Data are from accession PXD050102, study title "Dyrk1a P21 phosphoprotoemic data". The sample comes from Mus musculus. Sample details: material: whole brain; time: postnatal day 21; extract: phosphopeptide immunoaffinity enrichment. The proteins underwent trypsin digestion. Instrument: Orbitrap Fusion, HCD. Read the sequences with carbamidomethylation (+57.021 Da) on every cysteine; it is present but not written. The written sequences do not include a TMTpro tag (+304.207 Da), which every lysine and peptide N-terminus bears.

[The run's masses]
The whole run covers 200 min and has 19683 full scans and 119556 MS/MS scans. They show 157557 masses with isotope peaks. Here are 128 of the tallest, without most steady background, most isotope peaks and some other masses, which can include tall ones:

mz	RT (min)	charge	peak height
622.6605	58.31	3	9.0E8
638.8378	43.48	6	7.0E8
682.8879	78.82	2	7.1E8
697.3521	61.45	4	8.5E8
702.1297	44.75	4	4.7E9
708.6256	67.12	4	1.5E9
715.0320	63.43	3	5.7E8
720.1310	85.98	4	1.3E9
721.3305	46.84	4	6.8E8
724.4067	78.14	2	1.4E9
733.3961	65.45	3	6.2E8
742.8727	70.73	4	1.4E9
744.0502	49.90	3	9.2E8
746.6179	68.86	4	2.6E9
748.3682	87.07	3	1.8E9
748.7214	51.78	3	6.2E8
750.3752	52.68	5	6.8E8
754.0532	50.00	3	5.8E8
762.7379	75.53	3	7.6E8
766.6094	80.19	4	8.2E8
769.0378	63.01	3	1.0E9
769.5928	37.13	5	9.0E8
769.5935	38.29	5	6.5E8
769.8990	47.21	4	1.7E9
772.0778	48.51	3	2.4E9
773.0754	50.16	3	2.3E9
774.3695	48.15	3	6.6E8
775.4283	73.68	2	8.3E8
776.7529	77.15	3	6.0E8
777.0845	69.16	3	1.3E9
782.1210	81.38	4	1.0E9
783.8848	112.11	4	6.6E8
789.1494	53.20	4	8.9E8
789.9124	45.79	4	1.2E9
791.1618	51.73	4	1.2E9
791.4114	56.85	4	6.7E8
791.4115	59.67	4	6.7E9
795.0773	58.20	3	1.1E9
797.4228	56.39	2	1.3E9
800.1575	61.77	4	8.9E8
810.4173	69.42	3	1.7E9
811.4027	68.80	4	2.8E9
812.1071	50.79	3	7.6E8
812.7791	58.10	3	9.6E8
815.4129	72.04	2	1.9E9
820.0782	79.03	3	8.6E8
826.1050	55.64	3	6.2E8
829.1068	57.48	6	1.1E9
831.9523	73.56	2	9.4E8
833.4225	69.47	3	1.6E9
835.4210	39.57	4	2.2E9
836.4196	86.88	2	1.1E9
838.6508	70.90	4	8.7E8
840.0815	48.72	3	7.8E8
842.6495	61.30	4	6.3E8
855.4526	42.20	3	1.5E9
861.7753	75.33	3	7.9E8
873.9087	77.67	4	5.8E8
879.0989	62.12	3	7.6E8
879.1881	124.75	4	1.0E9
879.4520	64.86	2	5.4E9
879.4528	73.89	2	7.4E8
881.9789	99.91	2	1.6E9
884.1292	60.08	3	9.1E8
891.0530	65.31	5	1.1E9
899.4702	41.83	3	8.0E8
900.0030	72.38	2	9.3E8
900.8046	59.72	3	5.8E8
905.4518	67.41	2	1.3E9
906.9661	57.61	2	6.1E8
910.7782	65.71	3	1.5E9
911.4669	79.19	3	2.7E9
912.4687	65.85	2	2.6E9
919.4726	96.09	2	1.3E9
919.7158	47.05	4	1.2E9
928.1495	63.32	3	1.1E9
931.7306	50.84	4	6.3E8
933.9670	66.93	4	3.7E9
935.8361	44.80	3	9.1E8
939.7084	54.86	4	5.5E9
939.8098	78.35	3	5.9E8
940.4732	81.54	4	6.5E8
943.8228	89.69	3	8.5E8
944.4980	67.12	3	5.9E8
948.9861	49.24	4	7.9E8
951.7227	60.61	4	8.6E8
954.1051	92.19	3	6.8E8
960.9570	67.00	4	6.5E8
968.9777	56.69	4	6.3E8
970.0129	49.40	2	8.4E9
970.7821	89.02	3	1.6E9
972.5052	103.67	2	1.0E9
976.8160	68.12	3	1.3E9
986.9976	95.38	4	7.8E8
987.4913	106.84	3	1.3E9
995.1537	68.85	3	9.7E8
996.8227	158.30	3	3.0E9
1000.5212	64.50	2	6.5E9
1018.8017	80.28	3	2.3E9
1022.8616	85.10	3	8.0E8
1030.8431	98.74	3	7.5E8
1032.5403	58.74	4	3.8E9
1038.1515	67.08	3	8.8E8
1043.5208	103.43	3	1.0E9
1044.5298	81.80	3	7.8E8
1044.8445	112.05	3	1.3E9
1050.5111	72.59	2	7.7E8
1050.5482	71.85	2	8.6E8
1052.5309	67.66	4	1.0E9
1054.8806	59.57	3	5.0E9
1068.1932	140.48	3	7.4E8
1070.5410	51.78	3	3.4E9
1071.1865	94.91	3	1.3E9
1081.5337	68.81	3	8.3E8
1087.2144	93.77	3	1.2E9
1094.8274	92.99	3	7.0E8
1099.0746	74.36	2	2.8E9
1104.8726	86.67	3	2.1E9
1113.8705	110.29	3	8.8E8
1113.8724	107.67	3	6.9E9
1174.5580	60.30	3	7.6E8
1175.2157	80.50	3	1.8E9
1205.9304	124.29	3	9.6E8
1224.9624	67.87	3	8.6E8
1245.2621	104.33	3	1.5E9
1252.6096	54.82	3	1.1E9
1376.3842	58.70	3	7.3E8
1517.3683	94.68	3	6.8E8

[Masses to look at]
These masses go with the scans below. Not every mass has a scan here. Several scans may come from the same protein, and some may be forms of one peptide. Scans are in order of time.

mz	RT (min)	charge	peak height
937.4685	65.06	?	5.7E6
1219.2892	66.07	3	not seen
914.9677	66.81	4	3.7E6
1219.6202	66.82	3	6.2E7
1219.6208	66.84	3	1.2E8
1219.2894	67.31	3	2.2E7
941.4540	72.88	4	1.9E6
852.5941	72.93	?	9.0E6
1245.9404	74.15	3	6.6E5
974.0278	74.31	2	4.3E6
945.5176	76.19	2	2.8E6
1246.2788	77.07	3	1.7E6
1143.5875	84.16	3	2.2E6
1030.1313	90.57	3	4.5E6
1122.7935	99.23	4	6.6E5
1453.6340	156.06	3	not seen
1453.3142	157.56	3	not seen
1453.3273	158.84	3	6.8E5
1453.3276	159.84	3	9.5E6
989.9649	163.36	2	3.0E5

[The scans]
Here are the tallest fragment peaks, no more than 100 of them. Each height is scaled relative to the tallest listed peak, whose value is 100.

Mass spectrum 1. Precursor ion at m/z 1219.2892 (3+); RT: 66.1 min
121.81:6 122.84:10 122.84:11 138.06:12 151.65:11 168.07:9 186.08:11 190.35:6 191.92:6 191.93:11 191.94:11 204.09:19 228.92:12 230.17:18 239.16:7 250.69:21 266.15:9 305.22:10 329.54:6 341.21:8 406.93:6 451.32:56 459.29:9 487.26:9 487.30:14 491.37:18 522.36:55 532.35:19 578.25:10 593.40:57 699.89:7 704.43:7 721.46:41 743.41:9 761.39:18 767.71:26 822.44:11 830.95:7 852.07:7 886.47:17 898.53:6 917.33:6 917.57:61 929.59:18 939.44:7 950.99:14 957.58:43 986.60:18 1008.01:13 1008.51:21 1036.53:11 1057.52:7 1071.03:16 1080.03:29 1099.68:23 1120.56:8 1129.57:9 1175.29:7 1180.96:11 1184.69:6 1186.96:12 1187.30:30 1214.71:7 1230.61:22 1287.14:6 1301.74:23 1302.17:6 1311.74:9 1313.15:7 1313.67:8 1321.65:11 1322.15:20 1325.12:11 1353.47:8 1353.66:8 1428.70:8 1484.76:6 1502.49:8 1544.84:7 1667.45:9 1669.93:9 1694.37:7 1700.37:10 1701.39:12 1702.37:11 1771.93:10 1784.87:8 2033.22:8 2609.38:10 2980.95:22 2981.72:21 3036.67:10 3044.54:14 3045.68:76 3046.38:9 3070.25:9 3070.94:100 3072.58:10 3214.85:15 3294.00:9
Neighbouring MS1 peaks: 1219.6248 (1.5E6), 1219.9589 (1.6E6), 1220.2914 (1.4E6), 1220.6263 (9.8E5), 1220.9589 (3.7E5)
Assignments: y1 +K 451.32 | y2 +A 522.36 | y3 +A 593.40 | y4 +Q 721.46 | y6 +PV 917.57 | y6(2+) 459.29 | b2 +AR 532.35 | b6 957.58 | b9 +PEQ 1311.74 | b10(2+) +S 699.89 | b11(2+) +S 743.41 | b13(2+) +SA 822.44 | b14 +Q 1771.93 | b14(2+) 886.47 | y4-NH3 704.43 | y7-H3PO4 986.60 | y8-H3PO4 1099.68 | y9-H3PO4 1214.71 | y10-H3PO4 1301.74 | b18-NH3(2+) 1071.03 | b19-NH3(2+) 1120.56 | a6 929.59 | whole tag 305.22
Likeliest peptide: ARPSQLPEQSSSAQQNGSVSDIS[Phospho]PVQAAK (prob. 99%)

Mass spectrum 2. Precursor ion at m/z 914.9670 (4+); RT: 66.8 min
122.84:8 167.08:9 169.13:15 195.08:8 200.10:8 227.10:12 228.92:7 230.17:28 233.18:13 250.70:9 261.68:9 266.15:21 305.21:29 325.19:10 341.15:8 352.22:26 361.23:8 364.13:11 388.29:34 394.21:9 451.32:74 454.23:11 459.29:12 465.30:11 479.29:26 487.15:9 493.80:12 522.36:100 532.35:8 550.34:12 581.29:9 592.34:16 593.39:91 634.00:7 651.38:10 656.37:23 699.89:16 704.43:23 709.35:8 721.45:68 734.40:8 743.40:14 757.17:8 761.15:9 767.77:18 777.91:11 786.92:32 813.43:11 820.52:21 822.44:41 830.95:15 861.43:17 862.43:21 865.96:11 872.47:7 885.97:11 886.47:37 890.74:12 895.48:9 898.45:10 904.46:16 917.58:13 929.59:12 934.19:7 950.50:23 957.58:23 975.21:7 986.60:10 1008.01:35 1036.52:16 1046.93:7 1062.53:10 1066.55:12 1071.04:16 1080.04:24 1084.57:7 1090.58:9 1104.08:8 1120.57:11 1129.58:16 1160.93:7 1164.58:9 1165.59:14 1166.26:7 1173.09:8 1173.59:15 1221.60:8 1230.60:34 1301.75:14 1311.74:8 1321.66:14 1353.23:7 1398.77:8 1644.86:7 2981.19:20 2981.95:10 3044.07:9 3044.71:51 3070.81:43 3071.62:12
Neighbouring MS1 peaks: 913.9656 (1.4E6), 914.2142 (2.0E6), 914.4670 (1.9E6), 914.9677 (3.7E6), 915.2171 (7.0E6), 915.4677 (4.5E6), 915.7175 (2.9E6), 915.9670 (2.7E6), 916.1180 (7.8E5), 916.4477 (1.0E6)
Relative to scan 1, the neutral mass is about 0.99 Da heavier. Recurring here: that scan's b13(2+), b14(2+), y1, y2, y3, y4, y6 and y6(2+).
Assignments: y1 +K 451.32 | y2 +A 522.36 | y2(2+) 261.68 | y3 +A 593.39 | y4 +Q 721.45 | y4(2+) 361.23 | y5 +V 820.52 | y6 +P 917.58 | y6(2+) 459.29 | y7 +S[Phospho] 1084.57 | b2 +AR 532.35 | b6 957.58 | b6(2+) 479.29 | b8(2+) +PE 592.34 | b9 +Q 1311.74 | b9(2+) 656.37 | b10 +S 1398.77 | b10(2+) 699.89 | b11(2+) +S 743.40 | b12(2+) +S 786.92 | b13(2+) +A 822.44 | b14(2+) +Q 886.47 | b15(2+) +Q 950.50 | b16(2+) +N[Deamidated] 1008.01 | b17(2+) +G 1036.52 | b18(2+) +S 1080.04 | b19(2+) +V 1129.58 | b20(2+) +S 1173.09 | b21(2+) +D 1230.60 | y4-NH3 704.43 | y7-H3PO4 986.60 | y7-H2O 1066.55 | y7-H3PO4(2+) 493.80 | y8-H3PO4(2+) 550.34 | y10-H3PO4 1301.75 | y10-H3PO4(2+) 651.38 | b11-H2O(2+) 734.40 | b12-H2O(2+) 777.91 | b13-H2O(2+) 813.43 | b18-H2O(2+) 1071.04 | b19-H2O(2+) 1120.57 | b20-NH3(2+) 1164.58 | b21-H2O(2+) 1221.60 | b23-H3PO4(2+) 1321.66 | a6 929.59 | internal AQ 200.10 | internal PE 227.10 | internal PVQ 325.19 | internal S[Phospho]PV 364.13 | whole tag 305.21 | b20(2+) isotope 1173.59
Likeliest peptide: ARPSQLPEQSSSAQQN[Deamidated]GSVSDIS[Phospho]PVQAAK (prob. 90%)

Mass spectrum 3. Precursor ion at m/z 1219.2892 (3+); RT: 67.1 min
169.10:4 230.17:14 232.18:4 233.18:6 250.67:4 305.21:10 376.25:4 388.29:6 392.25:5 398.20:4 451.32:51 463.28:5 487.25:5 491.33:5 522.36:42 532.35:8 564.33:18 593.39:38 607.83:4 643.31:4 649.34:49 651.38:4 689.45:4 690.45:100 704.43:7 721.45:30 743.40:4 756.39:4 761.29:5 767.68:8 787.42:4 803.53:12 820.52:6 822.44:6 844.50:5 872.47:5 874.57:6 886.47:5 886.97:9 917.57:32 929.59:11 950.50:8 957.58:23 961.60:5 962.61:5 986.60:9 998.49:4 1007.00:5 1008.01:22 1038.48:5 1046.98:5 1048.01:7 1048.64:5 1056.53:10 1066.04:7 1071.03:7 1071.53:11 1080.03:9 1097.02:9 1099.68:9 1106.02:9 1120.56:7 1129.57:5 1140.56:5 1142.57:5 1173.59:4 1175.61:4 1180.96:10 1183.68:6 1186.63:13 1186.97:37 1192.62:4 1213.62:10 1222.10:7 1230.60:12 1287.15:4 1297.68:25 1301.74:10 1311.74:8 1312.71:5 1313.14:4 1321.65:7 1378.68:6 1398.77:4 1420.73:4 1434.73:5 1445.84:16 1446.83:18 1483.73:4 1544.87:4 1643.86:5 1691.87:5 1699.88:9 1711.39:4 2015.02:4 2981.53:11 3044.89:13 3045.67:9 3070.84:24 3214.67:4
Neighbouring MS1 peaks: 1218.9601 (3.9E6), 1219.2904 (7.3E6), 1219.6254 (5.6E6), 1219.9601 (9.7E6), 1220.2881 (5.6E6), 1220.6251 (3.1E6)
The same precursor as scan 1. Shared peaks include that scan's b11(2+), b13(2+), b14(2+), y1, y2, y3, y4 and y6.
Assignments: y1 +K 451.32 | y2 +A 522.36 | y3 +A 593.39 | y4 +Q 721.45 | y5 +V 820.52 | y6 +P 917.57 | y16(2+) 1007.00 | b1 +A 376.25 | b2 +R 532.35 | b5 +PSQ 844.50 | b6 +L 957.58 | b8 +PE 1183.68 | b9 +Q 1311.74 | b10 +S 1398.77 | b11(2+) +S 743.40 | b13 +SA 1643.86 | b13(2+) 822.44 | b14(2+) +Q 886.47 | b15(2+) +Q 950.50 | y4-NH3 704.43 | y7-H3PO4 986.60 | y8-H3PO4 1099.68 | y10-H3PO4 1301.74 | y10-H3PO4(2+) 651.38 | y13-H3PO4 1544.87 | b18-NH3(2+) 1071.03 | b19-NH3(2+) 1120.56 | a6 929.59 | precursor-H3PO4(3+) 1186.63 | precursor-NH3(3+) 1213.62 | whole tag 305.21 | b14(2+) isotope 886.97 | b18-NH3(2+) isotope 1071.53 | precursor-H3PO4(3+) isotope 1186.97
Likeliest peptide: ARPSQLPEQSSSAQQNGSVSDIS[Phospho]PVQAAK (prob. 98%)

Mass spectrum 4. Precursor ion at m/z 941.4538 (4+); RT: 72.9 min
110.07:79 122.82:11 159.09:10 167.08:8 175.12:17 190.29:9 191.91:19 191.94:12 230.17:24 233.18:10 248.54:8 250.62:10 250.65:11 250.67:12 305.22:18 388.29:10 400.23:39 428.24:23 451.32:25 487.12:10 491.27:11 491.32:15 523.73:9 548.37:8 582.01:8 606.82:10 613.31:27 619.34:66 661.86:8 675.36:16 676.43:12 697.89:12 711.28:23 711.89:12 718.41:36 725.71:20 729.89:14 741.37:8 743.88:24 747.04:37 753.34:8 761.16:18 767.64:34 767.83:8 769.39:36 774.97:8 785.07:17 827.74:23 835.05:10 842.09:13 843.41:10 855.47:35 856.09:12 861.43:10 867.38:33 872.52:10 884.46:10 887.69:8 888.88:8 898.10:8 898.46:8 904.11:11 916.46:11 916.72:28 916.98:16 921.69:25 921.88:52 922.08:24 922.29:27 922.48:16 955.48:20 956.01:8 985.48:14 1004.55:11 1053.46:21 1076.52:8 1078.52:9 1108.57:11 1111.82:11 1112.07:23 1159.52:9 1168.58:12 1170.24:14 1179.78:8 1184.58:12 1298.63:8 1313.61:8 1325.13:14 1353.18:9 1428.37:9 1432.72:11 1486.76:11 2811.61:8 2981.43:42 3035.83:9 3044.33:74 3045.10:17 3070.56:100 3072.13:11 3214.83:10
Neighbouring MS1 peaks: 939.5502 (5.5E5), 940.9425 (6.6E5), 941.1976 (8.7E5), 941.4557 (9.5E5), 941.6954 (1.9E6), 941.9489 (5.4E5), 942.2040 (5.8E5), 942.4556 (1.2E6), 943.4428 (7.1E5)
Assignments: y1 +R 175.12 | y3 +PQ 400.23 | y6 +GSS[Phospho] 711.28 | y8 +GV 867.38 | y9 +W 1053.46 | b4 619.34 | b5 +V 718.41 | b6 +H 855.47 | b6(2+) 428.24 | b9(2+) +PIM[Oxidation] 606.82 | b10(2+) +H 675.36 | b11 +H 1486.76 | b11(2+) 743.88 | b14(2+) +PPS 884.46 | b18(3+) 747.04 | b20(3+) +LE 827.74 | b21(3+) +T 861.43 | b22(3+) +Q 904.11 | y6-H3PO4 613.31 | y8-H3PO4 769.39 | y9-H3PO4 955.48 | y11-H3PO4 1184.58 | y12-H3PO4 1313.61 | immonium H 110.07 | immonium W 159.09 | whole tag 305.22
Likeliest peptide: AAGDVHPIM[Oxidation]HHPPSQIDDLETQWGVGSS[Phospho]PQR (prob. 90%); or AAGDVHPIM[Oxidation]HHPPSQIDDLETQWGVGS[Phospho]SPQR (prob. 5%)

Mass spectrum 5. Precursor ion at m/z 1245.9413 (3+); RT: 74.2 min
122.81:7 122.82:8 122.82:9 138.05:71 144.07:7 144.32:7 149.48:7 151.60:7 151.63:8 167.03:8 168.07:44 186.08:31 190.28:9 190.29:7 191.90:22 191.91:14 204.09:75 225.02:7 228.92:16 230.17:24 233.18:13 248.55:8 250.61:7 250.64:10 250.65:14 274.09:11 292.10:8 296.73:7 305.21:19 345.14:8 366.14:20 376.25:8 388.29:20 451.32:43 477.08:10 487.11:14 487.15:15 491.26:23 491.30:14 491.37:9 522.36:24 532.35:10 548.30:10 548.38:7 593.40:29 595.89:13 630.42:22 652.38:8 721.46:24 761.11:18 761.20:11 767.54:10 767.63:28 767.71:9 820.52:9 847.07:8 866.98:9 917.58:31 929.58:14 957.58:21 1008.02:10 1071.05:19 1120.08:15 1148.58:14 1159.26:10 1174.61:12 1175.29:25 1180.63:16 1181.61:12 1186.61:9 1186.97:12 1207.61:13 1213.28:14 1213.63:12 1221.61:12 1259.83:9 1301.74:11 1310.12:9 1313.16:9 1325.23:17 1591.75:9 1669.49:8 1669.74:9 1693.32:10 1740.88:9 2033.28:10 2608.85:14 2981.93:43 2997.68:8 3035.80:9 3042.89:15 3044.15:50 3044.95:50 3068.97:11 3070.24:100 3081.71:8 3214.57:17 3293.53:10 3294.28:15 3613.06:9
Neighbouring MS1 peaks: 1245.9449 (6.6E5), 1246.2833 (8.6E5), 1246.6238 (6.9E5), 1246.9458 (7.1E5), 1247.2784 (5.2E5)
Assignments: y1 +K 451.32 | y2 +A 522.36 | y3 +A 593.40 | y4 +Q 721.46 | y5 +V 820.52 | y6 +P 917.58 | b1 +A 376.25 | b2 +R 532.35 | b6 957.58 | y8-NH3 1180.63 | y10-H3PO4 1301.74 | b19-H3PO4(2+) 1120.08 | a6 929.58 | precursor-H3PO4(3+) 1213.28 | whole tag 305.21
Likeliest peptide: ARPSQLPEQSSSAQQNGS[Phospho]VSDIS[Phospho]PVQAAK (prob. 35%); or ARPSQLPEQSSS[Phospho]AQQNGSVSDIS[Phospho]PVQAAK (prob. 15%); or ARPSQLPEQSS[Phospho]SAQQNGSVSDIS[Phospho]PVQAAK (prob. 15%); or ARPSQLPEQS[Phospho]SSAQQNGSVSDIS[Phospho]PVQAAK (prob. 10%)

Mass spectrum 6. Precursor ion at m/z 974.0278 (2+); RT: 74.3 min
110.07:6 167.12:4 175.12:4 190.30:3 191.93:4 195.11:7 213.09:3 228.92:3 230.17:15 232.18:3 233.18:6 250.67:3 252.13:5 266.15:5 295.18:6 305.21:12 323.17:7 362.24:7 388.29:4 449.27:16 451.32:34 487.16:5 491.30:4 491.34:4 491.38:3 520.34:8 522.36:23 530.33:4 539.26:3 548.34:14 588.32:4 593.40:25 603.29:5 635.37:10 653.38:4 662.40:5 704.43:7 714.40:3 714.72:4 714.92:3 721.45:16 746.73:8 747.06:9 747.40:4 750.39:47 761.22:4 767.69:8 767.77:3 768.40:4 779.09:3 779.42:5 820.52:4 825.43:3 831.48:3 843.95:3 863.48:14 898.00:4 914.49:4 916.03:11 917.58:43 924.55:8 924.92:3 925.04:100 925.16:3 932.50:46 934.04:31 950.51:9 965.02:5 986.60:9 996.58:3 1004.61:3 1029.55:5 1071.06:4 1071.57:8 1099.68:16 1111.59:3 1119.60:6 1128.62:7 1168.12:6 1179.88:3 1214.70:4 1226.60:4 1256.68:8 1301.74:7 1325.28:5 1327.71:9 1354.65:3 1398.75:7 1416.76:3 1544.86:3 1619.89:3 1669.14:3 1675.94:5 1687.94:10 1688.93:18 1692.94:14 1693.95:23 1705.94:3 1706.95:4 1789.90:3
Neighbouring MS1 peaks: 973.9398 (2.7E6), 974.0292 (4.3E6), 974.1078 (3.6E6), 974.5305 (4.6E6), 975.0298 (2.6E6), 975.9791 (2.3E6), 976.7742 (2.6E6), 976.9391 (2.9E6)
Relative to scan 1, this peptide measures about 1708.80 Da lighter. The peaks in common include that scan's y1, y2, y3, y4 and y6.
Assignments: y1 +K 451.32 | y2 +A 522.36 | y3 +A 593.40 | y4 +Q 721.45 | y5 +V 820.52 | y6 +P 917.58 | b1 +G 362.24 | b2 +S 449.27 | b3 +V 548.34 | b4 +S 635.37 | b5 +D 750.39 | b6 +I 863.48 | b9 +S[Phospho]PV 1226.60 | b10 +Q 1354.65 | y4-NH3 704.43 | y7-H3PO4 986.60 | y8-H3PO4 1099.68 | y9-H3PO4 1214.70 | y10-H3PO4 1301.74 | b3-H2O 530.33 | b7-H3PO4 932.50 | b8-H3PO4 1029.55 | b9-H3PO4 1128.62 | b10-H3PO4 1256.68 | b11-H3PO4 1327.71 | b12-H3PO4 1398.75 | a3 520.34 | precursor-H3PO4(2+) 925.04 | precursor-H2O(2+) 965.02 | whole tag 305.21
Likeliest peptide: GSVSDIS[Phospho]PVQAAK (prob. 99%)

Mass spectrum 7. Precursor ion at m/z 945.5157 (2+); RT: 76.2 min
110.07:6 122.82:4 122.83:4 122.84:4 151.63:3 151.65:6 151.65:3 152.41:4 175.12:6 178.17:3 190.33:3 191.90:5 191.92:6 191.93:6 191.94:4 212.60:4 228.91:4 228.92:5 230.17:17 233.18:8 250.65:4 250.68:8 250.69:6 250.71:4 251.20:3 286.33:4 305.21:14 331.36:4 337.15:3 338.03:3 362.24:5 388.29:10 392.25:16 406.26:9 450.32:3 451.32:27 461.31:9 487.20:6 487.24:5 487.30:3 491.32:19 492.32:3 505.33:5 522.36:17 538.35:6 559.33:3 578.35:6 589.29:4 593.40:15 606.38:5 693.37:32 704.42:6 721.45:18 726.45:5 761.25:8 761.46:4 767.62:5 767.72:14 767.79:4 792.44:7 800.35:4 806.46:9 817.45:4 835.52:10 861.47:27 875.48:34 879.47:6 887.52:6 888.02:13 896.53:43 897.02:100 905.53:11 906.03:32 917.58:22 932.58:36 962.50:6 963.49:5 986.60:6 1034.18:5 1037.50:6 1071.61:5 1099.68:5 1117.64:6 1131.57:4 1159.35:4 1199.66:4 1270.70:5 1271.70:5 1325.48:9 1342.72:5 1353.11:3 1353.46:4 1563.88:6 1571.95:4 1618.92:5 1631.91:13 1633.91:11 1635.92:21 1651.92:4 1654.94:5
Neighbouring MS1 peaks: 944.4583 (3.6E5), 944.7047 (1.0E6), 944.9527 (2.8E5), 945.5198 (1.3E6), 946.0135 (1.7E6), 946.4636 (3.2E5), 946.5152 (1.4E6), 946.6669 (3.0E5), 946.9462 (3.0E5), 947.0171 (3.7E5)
Relative to scan 6, this peptide measures about 57.02 Da lighter. The peaks in common include that scan's y1, y2, y3, y4 and y6. Moved by the same mass: scan 6's b2 to 392.25 (b1 here), b4 to 578.35 (b3 here), b5 to 693.37 (b4 here), b6 to 806.46 (b5 here).
Assignments: y1 +K 451.32 | y2 +A 522.36 | y3 +A 593.40 | y4 +Q 721.45 | y6 +PV 917.58 | b1 +S 392.25 | b3 +VS 578.35 | b4 +D 693.37 | b5 +I 806.46 | y2-NH3 505.33 | y4-NH3 704.42 | y7-H3PO4 986.60 | y8-H3PO4 1099.68 | b6-H3PO4 875.48 | b8-H3PO4 1071.61 | b9-H3PO4 1199.66 | b10-H3PO4 1270.70 | precursor-H3PO4(2+) 896.53 | whole tag 305.21 | b10-H3PO4 isotope 1271.70
Likeliest peptide: SVSDIS[Phospho]PVQAAK (prob. 99%)

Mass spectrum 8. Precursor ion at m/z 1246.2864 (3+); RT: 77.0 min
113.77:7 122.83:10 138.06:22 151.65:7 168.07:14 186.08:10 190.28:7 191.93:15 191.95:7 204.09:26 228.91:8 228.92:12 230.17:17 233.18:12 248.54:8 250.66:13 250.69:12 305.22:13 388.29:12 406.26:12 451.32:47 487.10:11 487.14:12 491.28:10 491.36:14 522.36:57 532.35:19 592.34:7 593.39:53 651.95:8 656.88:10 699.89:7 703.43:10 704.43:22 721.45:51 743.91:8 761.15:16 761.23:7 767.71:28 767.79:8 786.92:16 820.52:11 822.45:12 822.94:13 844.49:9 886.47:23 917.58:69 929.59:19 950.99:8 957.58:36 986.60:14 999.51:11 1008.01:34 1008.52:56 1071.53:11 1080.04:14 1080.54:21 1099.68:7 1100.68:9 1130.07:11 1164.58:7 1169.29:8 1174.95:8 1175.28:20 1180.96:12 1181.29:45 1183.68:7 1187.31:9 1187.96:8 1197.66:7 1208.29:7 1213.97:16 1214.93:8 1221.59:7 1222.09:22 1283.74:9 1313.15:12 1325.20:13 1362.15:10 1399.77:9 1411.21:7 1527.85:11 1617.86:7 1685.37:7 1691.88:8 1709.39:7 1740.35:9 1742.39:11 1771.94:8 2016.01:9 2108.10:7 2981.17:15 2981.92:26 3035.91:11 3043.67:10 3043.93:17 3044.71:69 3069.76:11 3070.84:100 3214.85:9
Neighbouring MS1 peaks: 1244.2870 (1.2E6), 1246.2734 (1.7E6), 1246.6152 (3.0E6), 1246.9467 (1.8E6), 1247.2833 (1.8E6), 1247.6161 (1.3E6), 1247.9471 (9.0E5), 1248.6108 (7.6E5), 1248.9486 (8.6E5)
Relative to scan 2, this peptide measures about 80.00 Da heavier. Shared peaks include scan 2's b14(2+), b16(2+), y1, y2, y3, y4, y5 and y6.
Assignments: y1 +K 451.32 | y2 +A 522.36 | y3 +A 593.39 | y4 +Q 721.45 | y5 +V 820.52 | y6 +P 917.58 | y8 +IS[Phospho] 1197.66 | b2 +AR 532.35 | b5 +PSQ 844.49 | b6 +L 957.58 | b8 +PE 1183.68 | b8(2+) 592.34 | b10(2+) +QS 699.89 | b12(2+) +SS 786.92 | b13(2+) +A 822.45 | b14 +Q 1771.94 | b14(2+) 886.47 | b16(2+) +QN[Deamidated] 1008.01 | y4-NH3 704.43 | y7-H3PO4 986.60 | y8-H3PO4 1099.68 | b16-NH3(2+) 999.51 | b21-H3PO4(2+) 1221.59 | a6 929.59 | whole tag 305.22 | b16(2+) isotope 1008.52 | y8-H3PO4 isotope 1100.68
Likeliest peptide: ARPSQLPEQSSSAQQN[Deamidated]GS[Phospho]VSDIS[Phospho]PVQAAK (prob. 70%); or ARPSQLPEQSSSAQQ[Deamidated]NGS[Phospho]VSDIS[Phospho]PVQAAK (prob. 20%)

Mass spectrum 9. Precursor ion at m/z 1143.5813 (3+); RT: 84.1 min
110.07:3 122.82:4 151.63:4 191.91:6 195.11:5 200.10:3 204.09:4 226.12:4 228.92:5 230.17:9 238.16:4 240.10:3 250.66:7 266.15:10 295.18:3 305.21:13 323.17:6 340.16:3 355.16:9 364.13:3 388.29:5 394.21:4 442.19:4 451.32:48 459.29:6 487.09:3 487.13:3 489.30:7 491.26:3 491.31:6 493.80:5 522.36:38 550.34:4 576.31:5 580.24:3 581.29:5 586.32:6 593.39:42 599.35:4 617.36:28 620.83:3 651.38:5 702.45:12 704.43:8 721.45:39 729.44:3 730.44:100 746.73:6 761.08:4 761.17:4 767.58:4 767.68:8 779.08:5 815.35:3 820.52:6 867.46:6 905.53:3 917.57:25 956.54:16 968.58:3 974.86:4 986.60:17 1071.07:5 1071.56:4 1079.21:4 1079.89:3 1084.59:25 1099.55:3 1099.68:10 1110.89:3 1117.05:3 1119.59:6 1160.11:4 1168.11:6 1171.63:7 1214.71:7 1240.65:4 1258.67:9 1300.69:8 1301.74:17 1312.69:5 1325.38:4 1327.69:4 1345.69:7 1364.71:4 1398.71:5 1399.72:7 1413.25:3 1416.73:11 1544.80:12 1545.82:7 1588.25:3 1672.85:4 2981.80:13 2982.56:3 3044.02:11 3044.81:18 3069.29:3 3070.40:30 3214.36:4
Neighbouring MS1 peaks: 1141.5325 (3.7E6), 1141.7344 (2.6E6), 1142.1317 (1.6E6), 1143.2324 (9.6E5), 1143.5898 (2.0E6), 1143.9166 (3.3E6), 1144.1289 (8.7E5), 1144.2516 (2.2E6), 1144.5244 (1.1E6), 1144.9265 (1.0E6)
Relative to scan 1, the neutral mass is about 227.12 Da lighter. Shared peaks include scan 1's y1, y2, y3, y4, y6 and y6(2+). Shifted by that mass: scan 1's b6 to 730.44 (b4 here), b9 to 1084.59 (b7 here), b14 to 1544.80 (b12 here).
Assignments: y1 +K 451.32 | y2 +A 522.36 | y3 +A 593.39 | y4 +Q 721.45 | y5 +V 820.52 | y6 +P 917.57 | y6(2+) 459.29 | y9 +DIS[Phospho] 1312.69 | y10 +S 1399.72 | b2 +PS 489.30 | b3 +Q 617.36 | b4 +L 730.44 | b6 +PE 956.54 | b7 +Q 1084.59 | b8 +S 1171.63 | b9 +S 1258.67 | b10 +S 1345.69 | b11 +A 1416.73 | b12 +Q 1544.80 | b13 +Q 1672.85 | y4-NH3 704.43 | y7-H3PO4 986.60 | y7-H3PO4(2+) 493.80 | y8-H3PO4 1099.68 | y8-H3PO4(2+) 550.34 | y9-H3PO4 1214.71 | y10-H3PO4 1301.74 | y10-H3PO4(2+) 651.38 | b3-H2O 599.35 | b9-H2O 1240.65 | b10-H2O 1327.69 | b11-H2O 1398.71 | a4 702.45 | internal AQ 200.10 | internal PEQ 355.16 | internal S[Phospho]PV 364.13 | internal PEQS 442.19 | whole tag 305.21
Likeliest peptide: PSQLPEQSSSAQQNGSVSDIS[Phospho]PVQAAK (prob. 99%)

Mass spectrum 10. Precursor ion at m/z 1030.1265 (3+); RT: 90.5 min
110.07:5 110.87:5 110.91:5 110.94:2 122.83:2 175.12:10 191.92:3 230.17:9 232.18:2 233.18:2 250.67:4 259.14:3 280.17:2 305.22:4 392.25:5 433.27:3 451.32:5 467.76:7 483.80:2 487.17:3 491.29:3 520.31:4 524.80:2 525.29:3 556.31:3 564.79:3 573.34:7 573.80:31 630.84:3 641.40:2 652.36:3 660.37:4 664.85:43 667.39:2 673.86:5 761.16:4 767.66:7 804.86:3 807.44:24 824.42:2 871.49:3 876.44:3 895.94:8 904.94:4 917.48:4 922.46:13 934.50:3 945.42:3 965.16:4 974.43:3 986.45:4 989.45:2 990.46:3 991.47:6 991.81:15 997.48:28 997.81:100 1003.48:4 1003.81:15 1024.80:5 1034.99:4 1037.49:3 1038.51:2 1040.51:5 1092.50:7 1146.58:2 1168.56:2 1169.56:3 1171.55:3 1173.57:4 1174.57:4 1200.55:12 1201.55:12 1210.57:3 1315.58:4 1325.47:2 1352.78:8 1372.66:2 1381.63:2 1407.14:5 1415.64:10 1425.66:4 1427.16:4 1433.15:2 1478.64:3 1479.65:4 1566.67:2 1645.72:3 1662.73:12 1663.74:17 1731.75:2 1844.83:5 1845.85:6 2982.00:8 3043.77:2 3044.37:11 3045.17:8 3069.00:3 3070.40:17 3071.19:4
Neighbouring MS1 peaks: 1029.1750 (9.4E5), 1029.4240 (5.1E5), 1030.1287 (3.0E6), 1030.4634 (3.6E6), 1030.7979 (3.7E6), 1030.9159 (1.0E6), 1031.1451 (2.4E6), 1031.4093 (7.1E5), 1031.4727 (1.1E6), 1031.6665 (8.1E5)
Assignments: y1 +R 175.12 | y5 573.34 | y6 +S 660.37 | y7 +F 807.44 | y8 +D 922.46 | y9 +D 1037.49 | y10 +Y 1200.55 | y11 +D 1315.58 | y12 +Y 1478.64 | y14 +PS 1662.73 | b1 +S 392.25 | b2 +Q 520.31 | b7 934.50 | b7(2+) 467.76 | b9 +PD 1146.58 | b9(2+) 573.80 | y2-NH3 259.14 | y5-NH3 556.31 | y14-NH3 1645.72 | y15-H3PO4 1731.75 | y16-H3PO4 1844.83 | b7-NH3 917.48 | b9-H2O(2+) 564.79 | b11-H3PO4(2+) 664.85 | b15-H3PO4(2+) 895.94 | b17-H3PO4(2+) 1034.99 | b18-H3PO4(2+) 1092.50 | precursor-H3PO4(3+) 997.48 | whole tag 305.22 | y10 isotope 1201.55 | y12 isotope 1479.65 | y14 isotope 1663.74
Likeliest peptide: SQGGGSRPDLS[Phospho]PSYDYDDFSPSITR (prob. 99%)

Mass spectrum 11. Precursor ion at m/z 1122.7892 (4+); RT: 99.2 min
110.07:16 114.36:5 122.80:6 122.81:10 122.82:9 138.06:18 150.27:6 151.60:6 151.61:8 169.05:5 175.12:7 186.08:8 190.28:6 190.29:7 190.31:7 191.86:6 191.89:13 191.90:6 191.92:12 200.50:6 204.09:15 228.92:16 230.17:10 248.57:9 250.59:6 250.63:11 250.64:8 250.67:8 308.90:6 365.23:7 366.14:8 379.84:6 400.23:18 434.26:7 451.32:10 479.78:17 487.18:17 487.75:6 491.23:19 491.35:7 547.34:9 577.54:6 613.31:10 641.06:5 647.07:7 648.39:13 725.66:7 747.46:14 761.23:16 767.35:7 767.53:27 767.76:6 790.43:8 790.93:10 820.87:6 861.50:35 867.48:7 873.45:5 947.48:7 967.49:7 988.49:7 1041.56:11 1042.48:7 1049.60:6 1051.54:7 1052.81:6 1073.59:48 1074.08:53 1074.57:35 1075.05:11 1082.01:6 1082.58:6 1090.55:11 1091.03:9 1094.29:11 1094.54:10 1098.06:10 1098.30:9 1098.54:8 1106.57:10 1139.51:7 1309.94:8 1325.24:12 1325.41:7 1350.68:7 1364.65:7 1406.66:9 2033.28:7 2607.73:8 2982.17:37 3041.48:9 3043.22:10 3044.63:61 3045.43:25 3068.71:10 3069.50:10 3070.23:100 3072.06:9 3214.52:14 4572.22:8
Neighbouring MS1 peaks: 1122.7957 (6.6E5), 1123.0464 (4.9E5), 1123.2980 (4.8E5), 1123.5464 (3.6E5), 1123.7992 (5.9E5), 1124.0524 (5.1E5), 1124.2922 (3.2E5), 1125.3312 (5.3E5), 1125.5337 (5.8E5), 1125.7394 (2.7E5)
Assignments: y1 +R 175.12 | y3 +PQ 400.23 | b1 +E 434.26 | b2 +L 547.34 | b3 +T 648.39 | b4 +V 747.46 | b5 +N 861.50 | b13(2+) 790.43 | b25(3+) 988.49 | y6-H3PO4 613.31 | precursor-H3PO4(4+) 1098.06 | immonium H 110.07 | b13(2+) isotope 790.93 | precursor-H3PO4(4+) isotope 1098.30 | precursor-H3PO4(4+) 2nd isotope 1098.54
Likeliest peptide: ELTVNPAAAGDVHPIM[Oxidation]HHPPSQIDDLETQWGVGSS[Phospho]PQR at M+1 (prob. 70%); or ELTVNPAAAGDVHPIM[Oxidation]HHPPSQIDDLETQWGVGS[Phospho]SPQR at M+1 (prob. 15%)

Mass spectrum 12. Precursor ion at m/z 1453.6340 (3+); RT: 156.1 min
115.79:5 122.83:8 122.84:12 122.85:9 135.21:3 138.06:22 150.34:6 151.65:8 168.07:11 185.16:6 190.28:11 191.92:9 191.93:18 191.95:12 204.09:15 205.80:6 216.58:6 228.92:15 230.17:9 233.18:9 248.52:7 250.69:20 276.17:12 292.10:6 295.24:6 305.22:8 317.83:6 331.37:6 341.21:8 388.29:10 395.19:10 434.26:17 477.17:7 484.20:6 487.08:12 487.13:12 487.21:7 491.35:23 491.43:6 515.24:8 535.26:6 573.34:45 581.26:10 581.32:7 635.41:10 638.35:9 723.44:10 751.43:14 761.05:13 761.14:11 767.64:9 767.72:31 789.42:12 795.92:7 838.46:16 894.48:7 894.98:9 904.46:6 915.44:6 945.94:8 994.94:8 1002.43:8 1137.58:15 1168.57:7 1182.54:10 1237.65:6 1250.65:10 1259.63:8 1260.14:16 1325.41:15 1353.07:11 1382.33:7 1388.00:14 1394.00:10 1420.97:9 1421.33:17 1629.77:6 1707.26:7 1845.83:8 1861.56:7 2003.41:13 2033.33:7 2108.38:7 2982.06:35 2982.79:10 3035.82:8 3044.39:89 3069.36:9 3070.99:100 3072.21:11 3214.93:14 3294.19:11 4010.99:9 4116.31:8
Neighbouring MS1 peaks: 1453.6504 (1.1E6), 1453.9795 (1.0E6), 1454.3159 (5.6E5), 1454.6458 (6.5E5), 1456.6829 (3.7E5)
Assignments: y2 +TR 276.17 | y5 +PSI 573.34 | y8 +DFS[Phospho] 1002.43 | b1 +E 434.26 | b2 +F 581.32 | b3 +G 638.35 | b4 +I 751.43 | b5 +S 838.46 | b8 +PSD 1137.58 | b9 +I 1250.65 | b20(2+) 1168.57 | y7-H3PO4 789.42 | y8-H3PO4 904.46 | y10-H3PO4 1182.54 | b22-H3PO4(2+) 1259.63 | b28-H3PO4(2+) 1629.77 | a4 723.44 | whole tag 305.22 | b22-H3PO4(2+) isotope 1260.14
Likeliest peptide: EFGISPSDIPFSQGGGSRPDLS[Phospho]PSYDYDDFS[Phospho]PSITR at M+1 (prob. 75%)

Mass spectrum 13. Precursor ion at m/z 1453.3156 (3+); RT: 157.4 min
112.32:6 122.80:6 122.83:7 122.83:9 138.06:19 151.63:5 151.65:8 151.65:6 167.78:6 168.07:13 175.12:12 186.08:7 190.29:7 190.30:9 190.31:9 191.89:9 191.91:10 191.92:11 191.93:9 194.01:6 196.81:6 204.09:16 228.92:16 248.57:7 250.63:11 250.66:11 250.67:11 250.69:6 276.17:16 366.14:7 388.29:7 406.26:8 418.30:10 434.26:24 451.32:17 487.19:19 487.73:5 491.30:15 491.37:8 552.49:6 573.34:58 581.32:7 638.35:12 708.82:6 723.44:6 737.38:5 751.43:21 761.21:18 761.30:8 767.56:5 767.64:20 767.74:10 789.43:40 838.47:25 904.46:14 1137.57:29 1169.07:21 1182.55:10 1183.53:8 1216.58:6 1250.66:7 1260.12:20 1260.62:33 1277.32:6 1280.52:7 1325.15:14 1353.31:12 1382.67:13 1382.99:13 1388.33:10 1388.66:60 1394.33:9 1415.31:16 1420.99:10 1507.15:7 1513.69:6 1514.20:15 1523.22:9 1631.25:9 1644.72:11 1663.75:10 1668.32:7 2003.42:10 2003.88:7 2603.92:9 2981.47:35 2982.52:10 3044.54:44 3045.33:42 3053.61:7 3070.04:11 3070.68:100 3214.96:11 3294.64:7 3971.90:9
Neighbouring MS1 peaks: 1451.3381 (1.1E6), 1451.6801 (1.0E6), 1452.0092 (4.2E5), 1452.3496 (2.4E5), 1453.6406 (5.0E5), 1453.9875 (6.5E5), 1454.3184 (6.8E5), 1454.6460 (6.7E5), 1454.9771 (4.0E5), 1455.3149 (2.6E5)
Assignments: y1 +R 175.12 | y2 +T 276.17 | y5 +PSI 573.34 | y10 1280.52 | b1 +E 434.26 | b2 +F 581.32 | b3 +G 638.35 | b4 +I 751.43 | b5 +S 838.47 | b8 +PSD 1137.57 | b9 +I 1250.66 | y7-H3PO4 789.43 | y8-H3PO4 904.46 | y10-H3PO4 1182.55 | y14-H3PO4 1644.72 | a1 406.26 | a4 723.44
Likeliest peptide: EFGISPSDIPFSQGGGSRPDLS[Phospho]PSYDYDDFS[Phospho]PSITR (prob. 65%); or EFGISPSDIPFS[Phospho]QGGGSRPDLSPSYDYDDFS[Phospho]PSITR (prob. 10%); or EFGISPSDIPFSQGGGS[Phospho]RPDLSPSYDYDDFS[Phospho]PSITR (prob. 10%)

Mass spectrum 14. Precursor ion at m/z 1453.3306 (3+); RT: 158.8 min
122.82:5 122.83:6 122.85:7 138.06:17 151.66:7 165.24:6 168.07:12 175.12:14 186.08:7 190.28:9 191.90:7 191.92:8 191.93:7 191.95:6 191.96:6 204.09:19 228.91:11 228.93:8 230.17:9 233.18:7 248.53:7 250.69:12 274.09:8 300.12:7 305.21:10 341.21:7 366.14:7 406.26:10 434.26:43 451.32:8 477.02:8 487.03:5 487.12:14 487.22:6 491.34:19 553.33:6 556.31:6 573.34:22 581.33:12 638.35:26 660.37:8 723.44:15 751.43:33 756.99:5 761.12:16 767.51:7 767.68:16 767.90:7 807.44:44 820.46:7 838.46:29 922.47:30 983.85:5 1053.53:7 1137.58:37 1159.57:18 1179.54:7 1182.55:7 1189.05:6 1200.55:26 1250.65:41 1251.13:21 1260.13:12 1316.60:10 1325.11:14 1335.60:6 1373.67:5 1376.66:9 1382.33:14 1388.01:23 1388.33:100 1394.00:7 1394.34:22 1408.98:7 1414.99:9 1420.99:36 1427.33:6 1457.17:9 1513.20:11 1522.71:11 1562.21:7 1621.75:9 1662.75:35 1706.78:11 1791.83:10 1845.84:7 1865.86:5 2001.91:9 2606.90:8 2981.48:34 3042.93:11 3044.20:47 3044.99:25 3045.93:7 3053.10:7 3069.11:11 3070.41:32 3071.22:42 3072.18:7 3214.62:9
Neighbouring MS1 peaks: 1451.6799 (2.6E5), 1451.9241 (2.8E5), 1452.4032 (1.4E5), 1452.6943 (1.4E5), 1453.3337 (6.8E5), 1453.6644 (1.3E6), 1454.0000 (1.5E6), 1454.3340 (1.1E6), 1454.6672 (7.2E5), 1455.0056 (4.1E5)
Assignments: y1 +R 175.12 | y5 573.34 | y6 +S 660.37 | y7 +F 807.44 | y8 +D 922.47 | y10 +YD 1200.55 | y14 1662.75 | b1 +E 434.26 | b2 +F 581.33 | b3 +G 638.35 | b4 +I 751.43 | b5 +S 838.46 | b8 +PSD 1137.58 | b9 +I 1250.65 | y5-NH3 556.31 | y10-H2O 1182.55 | y28-H3PO4(2+) 1562.21 | b5-H2O 820.46 | b18-H3PO4(2+) 1053.53 | b20-H3PO4(2+) 1159.57 | a1 406.26 | a2 553.33 | a4 723.44 | internal PSD 300.12 | whole tag 305.21
Likeliest peptide: EFGISPSDIPFS[Phospho]QGGGSRPDLS[Phospho]PSYDYDDFSPSITR (prob. 45%); or EFGISPSDIPFSQGGGS[Phospho]RPDLS[Phospho]PSYDYDDFSPSITR (prob. 40%)

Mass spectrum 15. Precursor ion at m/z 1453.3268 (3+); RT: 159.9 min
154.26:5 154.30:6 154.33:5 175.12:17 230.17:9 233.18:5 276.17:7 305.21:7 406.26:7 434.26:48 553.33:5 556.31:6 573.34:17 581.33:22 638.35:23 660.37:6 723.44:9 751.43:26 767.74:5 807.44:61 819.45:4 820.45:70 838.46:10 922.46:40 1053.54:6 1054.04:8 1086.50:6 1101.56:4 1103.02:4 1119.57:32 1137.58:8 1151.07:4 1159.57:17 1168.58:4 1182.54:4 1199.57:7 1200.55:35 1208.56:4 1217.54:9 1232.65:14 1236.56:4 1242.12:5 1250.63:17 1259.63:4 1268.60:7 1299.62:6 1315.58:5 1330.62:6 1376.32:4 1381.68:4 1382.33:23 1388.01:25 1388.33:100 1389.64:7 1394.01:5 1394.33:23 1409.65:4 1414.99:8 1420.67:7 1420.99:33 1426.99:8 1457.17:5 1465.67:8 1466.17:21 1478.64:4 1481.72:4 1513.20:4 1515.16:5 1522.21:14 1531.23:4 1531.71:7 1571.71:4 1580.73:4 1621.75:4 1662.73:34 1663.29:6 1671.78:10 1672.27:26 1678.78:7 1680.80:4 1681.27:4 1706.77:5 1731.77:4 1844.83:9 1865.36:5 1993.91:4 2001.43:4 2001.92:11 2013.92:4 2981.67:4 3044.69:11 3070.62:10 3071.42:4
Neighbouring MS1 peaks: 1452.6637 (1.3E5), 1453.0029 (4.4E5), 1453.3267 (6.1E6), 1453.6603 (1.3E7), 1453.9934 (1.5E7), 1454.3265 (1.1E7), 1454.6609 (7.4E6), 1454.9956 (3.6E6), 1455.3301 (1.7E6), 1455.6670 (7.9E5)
Relative to scan 10, this peptide measures about 1269.60 Da heavier. Shared peaks include scan 10's y5, y6, y7, y8, y10, y11, y12 and y14.
Assignments: y1 +R 175.12 | y2 +T 276.17 | y5 +PSI 573.34 | y6 +S 660.37 | y7 +F 807.44 | y8 +D 922.46 | y10 +YD 1200.55 | y11 +D 1315.58 | y12 +Y 1478.64 | y14 +PS 1662.73 | b1 +E 434.26 | b2 +F 581.33 | b3 +G 638.35 | b4 +I 751.43 | b5 +S 838.46 | b8 +PS[Phospho]D 1217.54 | b9 +I 1330.62 | b20(2+) 1208.56 | y5-NH3 556.31 | y10-H2O 1182.54 | y16-H3PO4 1844.83 | y27-H3PO4(2+) 1465.67 | y28-H3PO4(2+) 1522.21 | b5-H2O 820.45 | b8-H3PO4 1119.57 | b9-H3PO4 1232.65 | b18-H3PO4(2+) 1053.54 | b20-H3PO4(2+) 1159.57 | b22-H3PO4(2+) 1299.62 | a1 406.26 | a2 553.33 | a4 723.44 | whole tag 305.21 | b18-H3PO4(2+) isotope 1054.04 | y27-H3PO4(2+) isotope 1466.17
Likeliest peptide: EFGISPS[Phospho]DIPFSQGGGSRPDLS[Phospho]PSYDYDDFSPSITR (prob. 55%); or EFGIS[Phospho]PSDIPFSQGGGSRPDLS[Phospho]PSYDYDDFSPSITR (prob. 30%)

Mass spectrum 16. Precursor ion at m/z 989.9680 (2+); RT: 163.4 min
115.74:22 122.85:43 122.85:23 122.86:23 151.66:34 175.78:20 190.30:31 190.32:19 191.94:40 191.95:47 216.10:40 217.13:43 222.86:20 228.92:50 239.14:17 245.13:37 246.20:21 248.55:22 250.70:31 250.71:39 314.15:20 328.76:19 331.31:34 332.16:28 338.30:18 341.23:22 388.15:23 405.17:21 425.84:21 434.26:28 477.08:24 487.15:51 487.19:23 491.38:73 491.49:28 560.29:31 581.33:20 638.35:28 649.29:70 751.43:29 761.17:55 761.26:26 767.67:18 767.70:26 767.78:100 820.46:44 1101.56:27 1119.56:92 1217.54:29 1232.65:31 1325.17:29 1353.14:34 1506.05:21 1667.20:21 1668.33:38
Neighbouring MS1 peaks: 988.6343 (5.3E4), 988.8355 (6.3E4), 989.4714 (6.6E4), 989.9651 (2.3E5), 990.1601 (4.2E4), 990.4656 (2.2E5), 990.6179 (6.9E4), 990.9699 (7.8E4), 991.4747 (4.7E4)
Assignments: y5 405.17 | y7 +PF 649.29 | b1 +E 434.26 | b2 +F 581.33 | b3 +G 638.35 | b4 +I 751.43 | b8 1217.54 | y5-NH3 388.15 | b5-H3PO4 820.46 | b8-H3PO4 1119.56 | b9-H3PO4 1232.65 | internal PFS-H2O 314.15 | internal PFS 332.16
Likeliest peptide: EFGIS[Phospho]PSDIPFSQGGG (prob. 95%)

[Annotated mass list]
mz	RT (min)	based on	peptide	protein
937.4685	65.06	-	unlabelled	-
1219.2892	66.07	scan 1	ARPSQLPEQSSSAQQNGSVSDIS[Phospho]PVQAAK	Kif2a (or a close relative)
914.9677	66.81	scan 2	ARPSQLPEQSSSAQQN[Deamidated]GSVSDIS[Phospho]PVQAAK	Kif2a (or a close relative)
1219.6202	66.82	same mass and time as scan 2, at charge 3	ARPSQLPEQSSSAQQN[Deamidated]GSVSDIS[Phospho]PVQAAK	Kif2a (or a close relative)
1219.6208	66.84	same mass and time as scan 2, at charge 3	ARPSQLPEQSSSAQQN[Deamidated]GSVSDIS[Phospho]PVQAAK	Kif2a (or a close relative)
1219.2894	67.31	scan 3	ARPSQLPEQSSSAQQNGSVSDIS[Phospho]PVQAAK	Kif2a (or a close relative)
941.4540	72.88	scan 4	AAGDVHPIM[Oxidation]HHPPSQIDDLETQWGVGSS[Phospho]PQR (site uncertain)	Kif2a (or a close relative)
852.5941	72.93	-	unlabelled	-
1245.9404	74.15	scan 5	ARPSQLPEQSSSAQQNGS[Phospho]VSDIS[Phospho]PVQAAK (only a guess)	Kif2a (or a close relative), if the peptide is right
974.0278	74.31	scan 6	GSVSDIS[Phospho]PVQAAK	Kif2a (or a close relative)
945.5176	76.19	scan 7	SVSDIS[Phospho]PVQAAK	Kif2a (or a close relative)
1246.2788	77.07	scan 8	ARPSQLPEQSSSAQQN[Deamidated]GS[Phospho]VSDIS[Phospho]PVQAAK (uncertain)	Kif2a (or a close relative)
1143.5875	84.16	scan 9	PSQLPEQSSSAQQNGSVSDIS[Phospho]PVQAAK	Kif2a (or a close relative)
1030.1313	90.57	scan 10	SQGGGSRPDLS[Phospho]PSYDYDDFSPSITR	Kif2a
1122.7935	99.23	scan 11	ELTVNPAAAGDVHPIM[Oxidation]HHPPSQIDDLETQWGVGSS[Phospho]PQR at M+1 (site uncertain)	Kif2a (or a close relative)
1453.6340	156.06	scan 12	EFGISPSDIPFSQGGGSRPDLS[Phospho]PSYDYDDFS[Phospho]PSITR at M+1 (uncertain)	Kif2a, if the peptide is right
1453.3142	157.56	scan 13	EFGISPSDIPFSQGGGSRPDLS[Phospho]PSYDYDDFS[Phospho]PSITR (site uncertain)	Kif2a
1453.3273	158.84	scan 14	EFGISPSDIPFS[Phospho]QGGGSRPDLS[Phospho]PSYDYDDFSPSITR (site uncertain)	Kif2a
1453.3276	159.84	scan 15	EFGISPS[Phospho]DIPFSQGGGSRPDLS[Phospho]PSYDYDDFSPSITR (site uncertain)	Kif2a
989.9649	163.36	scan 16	EFGIS[Phospho]PSDIPFSQGGG	Kif2a

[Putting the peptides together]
- Scans 1, 2, 3, 4, 6, 7, 8, 9, 10, 11, 13, 14, 15 and 16: 9 peptides of Isoform 1 of Kinesin-like protein KIF2A (Kif2a, P28740-1). These scans cover residues 90-118, 524-559 and 562-599 of its 716 residues. 6 of the peptides could also come from a close relative. Scans 5 and 12 may belong here too.